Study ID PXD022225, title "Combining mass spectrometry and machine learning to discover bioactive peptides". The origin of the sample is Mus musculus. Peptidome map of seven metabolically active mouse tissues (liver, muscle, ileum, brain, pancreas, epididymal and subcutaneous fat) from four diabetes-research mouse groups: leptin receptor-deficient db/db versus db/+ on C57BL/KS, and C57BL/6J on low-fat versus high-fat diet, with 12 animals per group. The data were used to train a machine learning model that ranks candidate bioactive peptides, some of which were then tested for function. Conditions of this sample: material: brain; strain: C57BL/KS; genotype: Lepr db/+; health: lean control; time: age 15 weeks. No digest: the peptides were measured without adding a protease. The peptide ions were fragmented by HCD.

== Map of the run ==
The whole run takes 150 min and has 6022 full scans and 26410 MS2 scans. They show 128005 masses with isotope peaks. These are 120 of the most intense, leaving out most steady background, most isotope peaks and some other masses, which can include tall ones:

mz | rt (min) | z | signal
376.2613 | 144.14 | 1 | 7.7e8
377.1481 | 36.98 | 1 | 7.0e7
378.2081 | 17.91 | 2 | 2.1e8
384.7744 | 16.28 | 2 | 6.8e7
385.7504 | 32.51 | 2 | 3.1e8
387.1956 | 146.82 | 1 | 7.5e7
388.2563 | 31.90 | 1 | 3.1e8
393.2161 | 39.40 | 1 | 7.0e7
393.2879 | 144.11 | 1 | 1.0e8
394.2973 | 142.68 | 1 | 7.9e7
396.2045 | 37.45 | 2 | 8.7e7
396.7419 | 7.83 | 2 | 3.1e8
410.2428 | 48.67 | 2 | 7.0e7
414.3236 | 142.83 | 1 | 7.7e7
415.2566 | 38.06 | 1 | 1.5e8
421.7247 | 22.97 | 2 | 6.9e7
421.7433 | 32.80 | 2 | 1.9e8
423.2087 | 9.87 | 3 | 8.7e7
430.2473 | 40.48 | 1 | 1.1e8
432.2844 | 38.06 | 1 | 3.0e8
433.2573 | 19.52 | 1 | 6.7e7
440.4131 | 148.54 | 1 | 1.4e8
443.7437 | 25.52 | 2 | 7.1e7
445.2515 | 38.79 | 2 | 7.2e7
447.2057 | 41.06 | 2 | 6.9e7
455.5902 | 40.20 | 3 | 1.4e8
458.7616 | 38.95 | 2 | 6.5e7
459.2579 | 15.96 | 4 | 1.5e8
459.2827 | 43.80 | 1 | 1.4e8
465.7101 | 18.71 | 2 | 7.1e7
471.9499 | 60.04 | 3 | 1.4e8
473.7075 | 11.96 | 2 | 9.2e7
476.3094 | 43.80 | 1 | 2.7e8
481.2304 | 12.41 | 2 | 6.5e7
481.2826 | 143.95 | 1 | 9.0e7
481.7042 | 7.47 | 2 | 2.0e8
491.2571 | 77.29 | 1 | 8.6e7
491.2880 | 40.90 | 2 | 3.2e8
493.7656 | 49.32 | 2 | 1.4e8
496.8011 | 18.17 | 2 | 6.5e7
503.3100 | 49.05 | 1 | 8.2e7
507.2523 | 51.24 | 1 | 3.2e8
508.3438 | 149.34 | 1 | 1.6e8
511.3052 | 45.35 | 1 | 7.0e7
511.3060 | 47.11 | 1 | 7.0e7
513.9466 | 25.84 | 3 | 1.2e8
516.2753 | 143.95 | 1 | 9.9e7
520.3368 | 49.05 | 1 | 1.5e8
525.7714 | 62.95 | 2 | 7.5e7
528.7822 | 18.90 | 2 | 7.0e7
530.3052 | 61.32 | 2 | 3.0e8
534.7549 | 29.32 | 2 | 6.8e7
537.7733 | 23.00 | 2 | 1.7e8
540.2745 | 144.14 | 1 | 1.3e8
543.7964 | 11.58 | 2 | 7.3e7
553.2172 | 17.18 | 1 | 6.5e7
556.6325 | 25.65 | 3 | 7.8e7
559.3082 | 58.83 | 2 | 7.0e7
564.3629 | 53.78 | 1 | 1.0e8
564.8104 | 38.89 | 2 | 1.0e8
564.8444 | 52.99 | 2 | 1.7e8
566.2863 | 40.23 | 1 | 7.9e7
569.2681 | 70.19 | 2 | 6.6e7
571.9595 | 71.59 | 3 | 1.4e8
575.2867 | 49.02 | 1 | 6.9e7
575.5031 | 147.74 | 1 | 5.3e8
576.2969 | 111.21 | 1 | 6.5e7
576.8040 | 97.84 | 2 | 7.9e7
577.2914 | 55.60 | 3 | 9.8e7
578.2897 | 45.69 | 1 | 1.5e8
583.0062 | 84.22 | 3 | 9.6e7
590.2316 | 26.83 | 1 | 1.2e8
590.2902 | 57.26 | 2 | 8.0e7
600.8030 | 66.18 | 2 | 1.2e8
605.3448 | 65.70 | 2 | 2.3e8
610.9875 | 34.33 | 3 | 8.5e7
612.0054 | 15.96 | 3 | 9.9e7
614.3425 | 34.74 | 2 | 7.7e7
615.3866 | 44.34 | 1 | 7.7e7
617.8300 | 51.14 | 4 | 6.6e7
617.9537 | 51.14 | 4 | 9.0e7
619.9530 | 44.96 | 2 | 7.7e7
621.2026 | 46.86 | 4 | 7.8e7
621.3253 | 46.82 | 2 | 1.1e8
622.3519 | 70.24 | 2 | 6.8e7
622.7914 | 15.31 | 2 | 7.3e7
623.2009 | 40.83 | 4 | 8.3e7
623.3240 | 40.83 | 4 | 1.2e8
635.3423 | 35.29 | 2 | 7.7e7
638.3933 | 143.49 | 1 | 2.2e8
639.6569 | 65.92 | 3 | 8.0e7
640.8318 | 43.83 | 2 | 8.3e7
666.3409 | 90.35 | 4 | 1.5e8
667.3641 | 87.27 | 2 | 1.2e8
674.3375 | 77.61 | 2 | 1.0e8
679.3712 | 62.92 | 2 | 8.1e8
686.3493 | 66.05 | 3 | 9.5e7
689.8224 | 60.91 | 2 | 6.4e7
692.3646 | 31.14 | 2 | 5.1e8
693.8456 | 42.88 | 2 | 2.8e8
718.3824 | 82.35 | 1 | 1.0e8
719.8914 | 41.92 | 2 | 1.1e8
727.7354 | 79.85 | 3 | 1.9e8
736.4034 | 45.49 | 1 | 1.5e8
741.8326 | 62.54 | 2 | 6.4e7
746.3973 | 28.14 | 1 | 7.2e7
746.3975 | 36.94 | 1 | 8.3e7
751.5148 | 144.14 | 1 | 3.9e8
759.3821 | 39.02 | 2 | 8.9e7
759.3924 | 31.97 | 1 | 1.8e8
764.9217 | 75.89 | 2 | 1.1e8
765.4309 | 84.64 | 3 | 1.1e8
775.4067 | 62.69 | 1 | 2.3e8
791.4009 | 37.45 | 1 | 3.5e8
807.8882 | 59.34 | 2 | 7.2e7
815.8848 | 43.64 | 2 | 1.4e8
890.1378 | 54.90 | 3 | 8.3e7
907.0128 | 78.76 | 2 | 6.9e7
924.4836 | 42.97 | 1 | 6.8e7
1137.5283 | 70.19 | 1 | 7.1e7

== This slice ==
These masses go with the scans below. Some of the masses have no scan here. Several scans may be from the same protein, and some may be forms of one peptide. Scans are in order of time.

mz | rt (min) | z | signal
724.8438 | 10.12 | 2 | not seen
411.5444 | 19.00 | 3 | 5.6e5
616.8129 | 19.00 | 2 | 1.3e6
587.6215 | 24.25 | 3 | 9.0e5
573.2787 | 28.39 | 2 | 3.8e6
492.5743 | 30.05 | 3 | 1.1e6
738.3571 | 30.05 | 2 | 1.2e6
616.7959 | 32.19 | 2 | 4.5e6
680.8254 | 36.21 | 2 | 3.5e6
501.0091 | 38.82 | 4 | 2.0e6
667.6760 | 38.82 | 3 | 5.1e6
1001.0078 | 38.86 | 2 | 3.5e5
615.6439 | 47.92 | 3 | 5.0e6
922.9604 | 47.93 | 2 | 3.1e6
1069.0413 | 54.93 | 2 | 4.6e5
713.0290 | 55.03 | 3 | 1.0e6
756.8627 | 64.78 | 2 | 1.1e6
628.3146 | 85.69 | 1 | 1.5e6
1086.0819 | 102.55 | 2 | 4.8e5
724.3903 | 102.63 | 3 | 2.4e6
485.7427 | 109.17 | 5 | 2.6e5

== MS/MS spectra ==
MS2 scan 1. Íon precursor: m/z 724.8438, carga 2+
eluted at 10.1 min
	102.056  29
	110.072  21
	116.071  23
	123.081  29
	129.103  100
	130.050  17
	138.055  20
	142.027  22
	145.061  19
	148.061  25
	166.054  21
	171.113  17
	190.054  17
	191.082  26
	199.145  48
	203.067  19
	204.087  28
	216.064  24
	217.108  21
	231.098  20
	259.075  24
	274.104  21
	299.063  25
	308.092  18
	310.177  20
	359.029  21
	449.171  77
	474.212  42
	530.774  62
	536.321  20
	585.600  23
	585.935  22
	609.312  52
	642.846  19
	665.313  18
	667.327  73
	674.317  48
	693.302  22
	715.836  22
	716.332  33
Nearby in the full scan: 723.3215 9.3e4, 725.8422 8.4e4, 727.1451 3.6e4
Peak annotations: -
Rank 1: unassigned

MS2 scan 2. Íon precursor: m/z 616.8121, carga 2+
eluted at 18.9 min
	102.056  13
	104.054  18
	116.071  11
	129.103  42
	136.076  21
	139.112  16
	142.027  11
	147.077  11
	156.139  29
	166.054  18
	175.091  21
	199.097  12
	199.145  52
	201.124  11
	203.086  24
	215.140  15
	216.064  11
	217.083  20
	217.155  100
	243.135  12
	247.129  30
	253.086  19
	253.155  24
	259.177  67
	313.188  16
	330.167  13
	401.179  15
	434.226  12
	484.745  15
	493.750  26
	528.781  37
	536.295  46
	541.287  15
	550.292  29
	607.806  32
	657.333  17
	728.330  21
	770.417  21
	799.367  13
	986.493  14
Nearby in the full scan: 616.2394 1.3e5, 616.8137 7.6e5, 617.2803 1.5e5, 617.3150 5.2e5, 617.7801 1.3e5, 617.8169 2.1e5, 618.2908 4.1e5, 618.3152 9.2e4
Peak annotations:
247.129 y(2) +LD
401.179 b(3) +ERD
657.333 b(5) +QK
770.417 b(6) +L
986.493 b(8) +SE
493.750 b(8)(2+)
550.292 b(9)(2+) +L
484.745 b(8)-H2O(2+)
541.287 b(9)-H2O(2+)
102.056 a(1)
607.806 precursor-H2O(2+)
330.167 int(LSE)
Rank 1: ERDQKLSELD, probability 99%

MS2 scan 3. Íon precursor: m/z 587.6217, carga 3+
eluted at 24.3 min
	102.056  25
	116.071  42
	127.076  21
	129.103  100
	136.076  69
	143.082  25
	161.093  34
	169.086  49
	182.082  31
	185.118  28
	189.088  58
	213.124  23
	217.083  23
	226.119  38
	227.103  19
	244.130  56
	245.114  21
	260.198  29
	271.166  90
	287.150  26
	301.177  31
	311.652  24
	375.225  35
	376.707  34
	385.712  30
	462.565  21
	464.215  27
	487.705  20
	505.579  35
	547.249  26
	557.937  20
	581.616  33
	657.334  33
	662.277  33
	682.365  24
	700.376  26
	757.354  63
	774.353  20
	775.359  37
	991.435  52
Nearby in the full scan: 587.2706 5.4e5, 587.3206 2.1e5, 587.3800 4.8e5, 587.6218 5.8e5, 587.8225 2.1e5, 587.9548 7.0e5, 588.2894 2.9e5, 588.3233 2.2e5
Peak annotations:
547.249 y(5)
662.277 y(6) +D
775.359 y(7) +L
991.435 y(9) +SE
657.334 b(5)
385.712 b(6)(2+) +L
757.354 y(7)-H2O
487.705 y(9)-NH3(2+)
376.707 b(6)-H2O(2+)
102.056 a(1)
581.616 precursor-H2O(3+)
Rank 1: ERDQKLSELDDRADA, probability 90%

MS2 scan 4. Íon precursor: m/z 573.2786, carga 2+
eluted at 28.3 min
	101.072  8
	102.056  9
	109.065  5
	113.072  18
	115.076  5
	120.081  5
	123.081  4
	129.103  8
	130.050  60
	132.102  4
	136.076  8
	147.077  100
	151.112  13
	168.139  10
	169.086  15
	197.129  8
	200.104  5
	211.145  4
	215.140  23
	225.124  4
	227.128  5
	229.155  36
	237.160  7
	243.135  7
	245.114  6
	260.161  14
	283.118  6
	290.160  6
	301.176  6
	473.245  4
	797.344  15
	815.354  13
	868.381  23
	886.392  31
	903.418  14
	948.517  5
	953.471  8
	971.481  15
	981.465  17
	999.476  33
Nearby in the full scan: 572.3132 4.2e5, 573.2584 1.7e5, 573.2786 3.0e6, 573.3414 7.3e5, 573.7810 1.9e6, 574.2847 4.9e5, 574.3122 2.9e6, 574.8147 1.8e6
Peak annotations:
147.077 y(1) +Q
260.161 y(2) +L
903.418 y(8)
243.135 b(2) +EL
815.354 b(7)
886.392 b(8) +A
999.476 b(9) +L
130.050 y(1)-NH3
225.124 b(2)-H2O
797.344 b(7)-H2O
868.381 b(8)-H2O
981.465 b(9)-H2O
102.056 a(1)
215.140 a(2)
971.481 a(9)
101.072 Imm-Q
Rank 1: ELDDRADALQ, probability 90%

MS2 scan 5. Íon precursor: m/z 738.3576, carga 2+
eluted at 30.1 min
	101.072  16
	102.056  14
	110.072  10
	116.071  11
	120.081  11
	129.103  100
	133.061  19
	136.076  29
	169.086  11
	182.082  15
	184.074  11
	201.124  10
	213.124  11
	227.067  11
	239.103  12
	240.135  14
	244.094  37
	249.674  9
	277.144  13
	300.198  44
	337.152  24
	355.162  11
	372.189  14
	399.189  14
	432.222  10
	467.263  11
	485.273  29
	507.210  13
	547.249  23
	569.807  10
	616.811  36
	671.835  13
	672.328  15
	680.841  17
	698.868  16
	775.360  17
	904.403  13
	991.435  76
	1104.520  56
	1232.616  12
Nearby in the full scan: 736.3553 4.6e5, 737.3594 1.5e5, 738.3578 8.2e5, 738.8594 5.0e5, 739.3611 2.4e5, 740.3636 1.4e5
Compared with scan 3, this peptide measures about 285.14 Da lighter. The peaks in common include scan 3's y(5), y(7) and y(9). Moved by the same mass: scan 3's b(5) to 372.189 (b(3) here).
Peak annotations:
432.222 y(4)
547.249 y(5) +D
775.360 y(7) +LD
904.403 y(8) +E
991.435 y(9) +S
1104.520 y(10) +L
1232.616 y(11) +K
616.811 y(11)(2+)
680.841 y(12)(2+) +Q
244.094 b(2) +DQ
372.189 b(3) +K
485.273 b(4) +L
671.835 y(12)-H2O(2+)
672.328 y(12)-NH3(2+)
227.067 b(2)-NH3
355.162 b(3)-NH3
467.263 b(4)-H2O
201.124 int(LS)
101.072 Imm-Q
102.056 Imm-E
Rank 1: DQKLSELDDRADA, probability 99%

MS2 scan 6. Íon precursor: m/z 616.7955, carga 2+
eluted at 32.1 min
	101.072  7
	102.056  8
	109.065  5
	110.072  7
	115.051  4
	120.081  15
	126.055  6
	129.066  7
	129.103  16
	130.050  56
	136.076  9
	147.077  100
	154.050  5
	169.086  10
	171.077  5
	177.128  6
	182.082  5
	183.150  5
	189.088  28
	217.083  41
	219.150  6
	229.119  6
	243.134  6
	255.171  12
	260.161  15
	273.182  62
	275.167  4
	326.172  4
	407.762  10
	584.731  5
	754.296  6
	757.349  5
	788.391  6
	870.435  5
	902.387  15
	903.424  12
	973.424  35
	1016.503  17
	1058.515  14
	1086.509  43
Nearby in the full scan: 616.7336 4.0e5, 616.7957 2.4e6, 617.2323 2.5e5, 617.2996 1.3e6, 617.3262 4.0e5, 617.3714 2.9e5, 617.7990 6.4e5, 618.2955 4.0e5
Relative to scan 4, this peptide measures about 87.03 Da heavier. Recurring here: scan 4's y(1), y(2) and y(8). Shifted by that mass: that scan's b(7) to 902.387 (b(8) here), b(8) to 973.424 (b(9) here), b(9) to 1086.509 (b(10) here).
Peak annotations:
147.077 y(1) +Q
260.161 y(2) +L
788.391 y(7)
903.424 y(8) +D
1016.503 y(9) +L
217.083 b(2) +SE
902.387 b(8)
973.424 b(9) +A
1086.509 b(10) +L
129.066 y(1)-H2O
130.050 y(1)-NH3
243.134 y(2)-NH3
189.088 a(2)
1058.515 a(10)
229.119 int(LD)
101.072 Imm-Q
102.056 Imm-E
Rank 1: SELDDRADALQ, probability 99%

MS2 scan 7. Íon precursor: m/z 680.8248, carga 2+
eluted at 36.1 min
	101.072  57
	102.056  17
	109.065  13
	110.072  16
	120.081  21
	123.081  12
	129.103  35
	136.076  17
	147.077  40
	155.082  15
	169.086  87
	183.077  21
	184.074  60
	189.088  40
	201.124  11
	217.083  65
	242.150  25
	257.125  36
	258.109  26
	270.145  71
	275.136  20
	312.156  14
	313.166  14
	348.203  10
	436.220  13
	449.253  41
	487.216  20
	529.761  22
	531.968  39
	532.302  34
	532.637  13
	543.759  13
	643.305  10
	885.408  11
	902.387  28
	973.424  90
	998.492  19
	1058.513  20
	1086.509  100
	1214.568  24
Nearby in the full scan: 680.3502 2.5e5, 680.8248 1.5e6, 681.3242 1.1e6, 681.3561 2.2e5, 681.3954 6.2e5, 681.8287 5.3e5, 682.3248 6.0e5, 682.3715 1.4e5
Compared with scan 6, the neutral mass is about 128.06 Da heavier. The peaks in common include that scan's b(2), b(8), b(9) and b(10). Shifted by that mass: scan 6's y(1) to 275.136 (y(3) here).
Peak annotations:
147.077 y(2) +AG
275.136 y(3) +Q
217.083 b(2) +SE
902.387 b(8)
973.424 b(9) +A
487.216 b(9)(2+)
1086.509 b(10) +L
543.759 b(10)(2+)
1214.568 b(11) +Q
643.305 b(12)(2+) +A
257.125 y(3)-H2O
258.109 y(3)-NH3
312.156 b(3)-H2O
189.088 a(2)
1058.513 a(10)
101.072 Imm-Q
102.056 Imm-E
Rank 1: SELDDRADALQAG, probability 99%

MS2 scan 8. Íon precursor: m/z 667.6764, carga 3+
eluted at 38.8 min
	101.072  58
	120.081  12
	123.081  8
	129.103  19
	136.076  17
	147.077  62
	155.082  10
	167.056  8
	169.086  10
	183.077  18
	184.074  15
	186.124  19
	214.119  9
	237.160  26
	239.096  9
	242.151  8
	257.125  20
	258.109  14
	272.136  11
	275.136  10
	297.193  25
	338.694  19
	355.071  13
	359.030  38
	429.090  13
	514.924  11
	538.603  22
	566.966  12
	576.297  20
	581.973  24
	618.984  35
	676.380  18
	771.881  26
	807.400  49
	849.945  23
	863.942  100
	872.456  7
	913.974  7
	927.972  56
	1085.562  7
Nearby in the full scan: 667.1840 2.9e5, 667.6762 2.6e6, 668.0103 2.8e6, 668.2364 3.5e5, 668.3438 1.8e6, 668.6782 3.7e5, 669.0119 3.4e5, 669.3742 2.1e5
Relative to scan 7, the neutral mass is about 640.37 Da heavier. Recurring here: that scan's y(2) and y(3). Moved by the same mass, divided by the ion's charge: that scan's b(9)(2+) to 807.400 (b(14)(2+) here), b(10)(2+) to 863.942 (b(15)(2+) here).
Peak annotations:
147.077 y(2) +AG
275.136 y(3) +Q
272.136 b(2) +RD
1085.562 b(9)
771.881 b(13)(2+)
807.400 b(14)(2+) +A
863.942 b(15)(2+) +L
927.972 b(16)(2+) +Q
257.125 y(3)-H2O
258.109 y(3)-NH3
101.072 Imm-Q
Rank 1: RDQKLSELDDRADALQAG, probability 90%

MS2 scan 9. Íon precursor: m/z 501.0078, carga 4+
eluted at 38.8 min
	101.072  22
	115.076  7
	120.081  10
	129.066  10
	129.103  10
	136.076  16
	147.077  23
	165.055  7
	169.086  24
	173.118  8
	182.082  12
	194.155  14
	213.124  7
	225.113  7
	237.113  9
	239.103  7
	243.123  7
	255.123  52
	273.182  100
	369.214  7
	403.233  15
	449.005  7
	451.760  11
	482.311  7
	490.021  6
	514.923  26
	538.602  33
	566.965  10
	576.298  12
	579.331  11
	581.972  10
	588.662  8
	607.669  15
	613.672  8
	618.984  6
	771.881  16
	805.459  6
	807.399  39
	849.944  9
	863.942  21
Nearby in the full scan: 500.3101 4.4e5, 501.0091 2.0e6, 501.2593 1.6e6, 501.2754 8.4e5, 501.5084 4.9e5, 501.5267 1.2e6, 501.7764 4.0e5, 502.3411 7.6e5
Same neutral mass as scan 8, at another charge and at about the same time. The peaks in common include scan 8's b(13)(2+), b(14)(2+), b(15)(2+) and y(2).
Peak annotations:
147.077 y(2) +AG
771.881 b(13)(2+)
514.923 b(13)(3+)
807.399 b(14)(2+) +A
538.602 b(14)(3+)
863.942 b(15)(2+) +L
576.298 b(15)(3+)
618.984 b(16)(3+) +Q
129.066 y(2)-H2O
101.072 Imm-Q
Rank 1: RDQKLSELDDRADALQAG, probability 60%

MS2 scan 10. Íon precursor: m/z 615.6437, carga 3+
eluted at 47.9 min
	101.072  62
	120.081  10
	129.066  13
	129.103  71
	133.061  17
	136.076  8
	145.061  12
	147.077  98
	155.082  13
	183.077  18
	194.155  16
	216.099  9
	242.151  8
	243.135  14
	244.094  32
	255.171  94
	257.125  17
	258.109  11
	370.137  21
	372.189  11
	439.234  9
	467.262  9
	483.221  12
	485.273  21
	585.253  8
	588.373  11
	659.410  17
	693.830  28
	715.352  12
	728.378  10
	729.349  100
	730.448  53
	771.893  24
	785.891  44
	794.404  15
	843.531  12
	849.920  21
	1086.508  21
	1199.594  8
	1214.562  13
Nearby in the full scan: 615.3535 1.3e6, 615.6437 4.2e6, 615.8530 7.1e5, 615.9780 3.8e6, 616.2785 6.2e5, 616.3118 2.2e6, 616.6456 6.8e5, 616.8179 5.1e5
Against scan 8, this peptide measures about 156.10 Da lighter. Recurring here: scan 8's y(2). Moved by the same mass, divided by the ion's charge: scan 8's b(13)(2+) to 693.830 (b(12)(2+) here), b(14)(2+) to 729.349 (b(13)(2+) here), b(15)(2+) to 785.891 (b(14)(2+) here), b(16)(2+) to 849.920 (b(15)(2+) here).
Peak annotations:
147.077 y(2) +AG
244.094 b(2) +DQ
372.189 b(3) +K
485.273 b(4) +L
693.830 b(12)(2+)
729.349 b(13)(2+) +A
785.891 b(14)(2+) +L
849.920 b(15)(2+) +Q
129.066 y(2)-H2O
257.125 y(3)-H2O
258.109 y(3)-NH3
467.262 b(4)-H2O
216.099 a(2)
101.072 Imm-Q
Rank 1: DQKLSELDDRADALQAG, probability 90%

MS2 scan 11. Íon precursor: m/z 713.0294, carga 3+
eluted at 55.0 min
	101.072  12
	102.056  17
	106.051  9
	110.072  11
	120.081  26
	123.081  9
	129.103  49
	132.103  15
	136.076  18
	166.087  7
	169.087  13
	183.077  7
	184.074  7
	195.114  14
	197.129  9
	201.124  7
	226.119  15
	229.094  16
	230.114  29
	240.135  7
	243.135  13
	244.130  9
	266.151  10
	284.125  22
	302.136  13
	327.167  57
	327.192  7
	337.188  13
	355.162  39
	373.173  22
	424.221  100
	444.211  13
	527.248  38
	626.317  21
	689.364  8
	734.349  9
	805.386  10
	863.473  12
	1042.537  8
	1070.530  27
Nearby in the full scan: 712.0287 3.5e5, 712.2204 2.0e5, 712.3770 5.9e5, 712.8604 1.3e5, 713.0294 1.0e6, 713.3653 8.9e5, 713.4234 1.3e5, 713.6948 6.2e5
Peak annotations:
230.114 y(2) +PN
327.167 y(3) +P
424.221 y(4) +P
689.364 y(7) +PPA
302.136 b(3) +(+42.01)-SAT
373.173 b(4) +A
444.211 b(5) +A
183.077 b(2)-H2O
284.125 b(3)-H2O
355.162 b(4)-H2O
527.248 b(6)-H2O
626.317 b(7)-H2O
102.056 a(1)
195.114 int(PP)
197.129 int(VP)
201.124 int(TV)
226.119 int(PAG)
240.135 int(PAA)
244.130 int(ATA)
266.151 int(PPA)
337.188 int(PPAA)
Rank 1: (+42.01)-SATAATVPPAAPAGEGGPPAPPPN, probability 90%

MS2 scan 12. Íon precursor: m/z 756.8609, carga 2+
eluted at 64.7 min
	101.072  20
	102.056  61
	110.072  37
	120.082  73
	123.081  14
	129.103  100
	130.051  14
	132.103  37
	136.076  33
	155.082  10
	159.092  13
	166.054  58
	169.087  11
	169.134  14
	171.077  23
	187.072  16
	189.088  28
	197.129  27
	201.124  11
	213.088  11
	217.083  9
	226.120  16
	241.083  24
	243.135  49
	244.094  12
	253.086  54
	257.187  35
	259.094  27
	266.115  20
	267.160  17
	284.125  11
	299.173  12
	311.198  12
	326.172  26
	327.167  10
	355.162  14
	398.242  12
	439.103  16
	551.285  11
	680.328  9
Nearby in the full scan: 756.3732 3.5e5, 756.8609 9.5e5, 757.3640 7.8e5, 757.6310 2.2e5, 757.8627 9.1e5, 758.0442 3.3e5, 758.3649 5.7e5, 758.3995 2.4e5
Peak annotations:
132.103 y(1) +I
187.072 b(2) +EG
284.125 b(3) +P
355.162 b(4) +A
551.285 b(6) +PV
680.328 b(7) +E
243.135 y(2)-H2O
266.115 b(3)-H2O
102.056 a(1)
327.167 a(4)
226.120 int(GPA)
244.094 int(GGE)
326.172 int(PVE)
Rank 1: EGPAPVESLGGEEEI, probability 90%

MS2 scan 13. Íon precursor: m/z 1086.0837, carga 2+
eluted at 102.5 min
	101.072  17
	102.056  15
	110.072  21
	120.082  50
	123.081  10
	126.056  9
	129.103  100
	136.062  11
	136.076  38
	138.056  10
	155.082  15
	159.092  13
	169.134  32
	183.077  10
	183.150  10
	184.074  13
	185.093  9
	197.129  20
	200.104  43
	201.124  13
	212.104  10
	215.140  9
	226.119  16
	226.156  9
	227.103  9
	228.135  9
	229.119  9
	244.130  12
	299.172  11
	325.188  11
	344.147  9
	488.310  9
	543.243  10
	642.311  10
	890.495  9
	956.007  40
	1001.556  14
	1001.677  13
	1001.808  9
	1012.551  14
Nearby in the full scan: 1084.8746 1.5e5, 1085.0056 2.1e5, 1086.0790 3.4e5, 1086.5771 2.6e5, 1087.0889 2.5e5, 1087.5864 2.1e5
Peak annotations:
488.310 y(4)
200.104 b(2) +AQ
299.172 b(3) +V
543.243 b(5) +DE
642.311 b(6) +V
956.007 b(17)(2+)
1012.551 b(18)(2+) +L
183.077 b(2)-NH3
344.147 int(VDE)
101.072 Imm-Q
102.056 Imm-E
Rank 1: AQVDEVVDIMRVNVDKVLE, probability 90%

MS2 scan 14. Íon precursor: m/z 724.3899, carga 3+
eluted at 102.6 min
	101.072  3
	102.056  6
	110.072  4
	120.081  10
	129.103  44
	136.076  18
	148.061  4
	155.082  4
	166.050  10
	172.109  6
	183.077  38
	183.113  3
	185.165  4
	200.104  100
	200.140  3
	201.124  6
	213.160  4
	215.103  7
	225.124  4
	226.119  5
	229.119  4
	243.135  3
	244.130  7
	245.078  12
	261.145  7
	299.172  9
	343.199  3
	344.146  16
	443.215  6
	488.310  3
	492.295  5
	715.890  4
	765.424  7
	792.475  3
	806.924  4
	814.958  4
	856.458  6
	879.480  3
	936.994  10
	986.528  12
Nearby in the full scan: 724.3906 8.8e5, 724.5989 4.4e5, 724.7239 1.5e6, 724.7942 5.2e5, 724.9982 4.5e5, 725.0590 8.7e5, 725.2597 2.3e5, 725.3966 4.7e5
The same neutral mass as scan 13, at another charge and at about the same time. Recurring here: scan 13's b(2), b(3) and y(4).
Peak annotations:
148.061 y(1) +E
261.145 y(2) +L
488.310 y(4) +KV
715.890 y(12)(2+)
765.424 y(13)(2+) +V
814.958 y(14)(2+) +V
879.480 y(15)(2+) +E
936.994 y(16)(2+) +D
986.528 y(17)(2+) +V
200.104 b(2) +AQ
299.172 b(3) +V
243.135 y(2)-H2O
183.077 b(2)-NH3
172.109 a(2)
185.165 int(VL-CO)
201.124 int(EV-CO)
213.160 int(VL)
215.103 int(VD)
229.119 int(EV)
244.130 int(DK)
245.078 int(DE)
343.199 int(VDK)
344.146 int(VDE)
443.215 int(VDEV)
101.072 Imm-Q
102.056 Imm-E
Rank 1: AQVDEVVDIMRVNVDKVLE, probability 99%

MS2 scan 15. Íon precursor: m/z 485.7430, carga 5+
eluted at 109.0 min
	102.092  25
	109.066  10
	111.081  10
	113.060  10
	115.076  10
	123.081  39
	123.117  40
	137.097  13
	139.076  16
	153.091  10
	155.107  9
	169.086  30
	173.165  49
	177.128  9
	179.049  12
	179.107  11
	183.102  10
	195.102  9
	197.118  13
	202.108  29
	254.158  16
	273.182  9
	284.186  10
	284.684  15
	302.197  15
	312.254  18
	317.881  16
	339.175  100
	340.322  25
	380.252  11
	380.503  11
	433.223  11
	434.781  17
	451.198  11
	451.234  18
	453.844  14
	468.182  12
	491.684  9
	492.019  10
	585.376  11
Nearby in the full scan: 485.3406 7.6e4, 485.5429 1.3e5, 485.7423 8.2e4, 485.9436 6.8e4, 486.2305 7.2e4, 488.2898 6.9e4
Peak annotations: -
Rank 1: no peptide assigned

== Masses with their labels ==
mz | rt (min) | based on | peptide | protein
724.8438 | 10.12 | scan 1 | unassigned | -
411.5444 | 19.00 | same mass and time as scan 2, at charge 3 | ERDQKLSELD | Vamp2 (or a close relative)
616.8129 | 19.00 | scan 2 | ERDQKLSELD | Vamp2 (or a close relative)
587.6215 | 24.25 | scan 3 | ERDQKLSELDDRADA | Vamp2 (or a close relative)
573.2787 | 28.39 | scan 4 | ELDDRADALQ | Vamp2 (or a close relative)
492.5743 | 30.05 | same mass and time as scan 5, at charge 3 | DQKLSELDDRADA | Vamp2 (or a close relative)
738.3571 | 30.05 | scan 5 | DQKLSELDDRADA | Vamp2 (or a close relative)
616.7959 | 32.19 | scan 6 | SELDDRADALQ | Vamp2 (or a close relative)
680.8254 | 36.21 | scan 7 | SELDDRADALQAG | Vamp2 (or a close relative)
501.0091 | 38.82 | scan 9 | RDQKLSELDDRADALQAG (uncertain) | Vamp2 (or a close relative), if the peptide is right
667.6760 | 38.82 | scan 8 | RDQKLSELDDRADALQAG | Vamp2 (or a close relative)
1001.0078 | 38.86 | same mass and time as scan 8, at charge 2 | RDQKLSELDDRADALQAG | Vamp2 (or a close relative)
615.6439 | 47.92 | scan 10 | DQKLSELDDRADALQAG | Vamp2 (or a close relative)
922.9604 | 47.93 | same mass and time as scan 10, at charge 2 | DQKLSELDDRADALQAG | Vamp2 (or a close relative)
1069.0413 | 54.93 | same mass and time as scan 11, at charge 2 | (+42.01)-SATAATVPPAAPAGEGGPPAPPPN | Vamp2
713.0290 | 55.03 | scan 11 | (+42.01)-SATAATVPPAAPAGEGGPPAPPPN | Vamp2
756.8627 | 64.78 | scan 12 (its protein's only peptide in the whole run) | EGPAPVESLGGEEEI | Dkk3 (rests on one peptide)
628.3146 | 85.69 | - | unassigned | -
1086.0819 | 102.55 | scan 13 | AQVDEVVDIMRVNVDKVLE | Vamp2
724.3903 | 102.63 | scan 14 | AQVDEVVDIMRVNVDKVLE | Vamp2
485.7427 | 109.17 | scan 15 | unassigned | -

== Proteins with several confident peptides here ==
- Scans 2, 3, 4, 5, 6, 7, 8, 10, 11, 13 and 14: 10 peptides of Vesicle-associated membrane protein 2 (Vamp2, P63044). These scans cover residues 2-25 and 37-73 of its 116 residues. 8 of the peptides could also come from a close relative. Scan 9 may belong here too.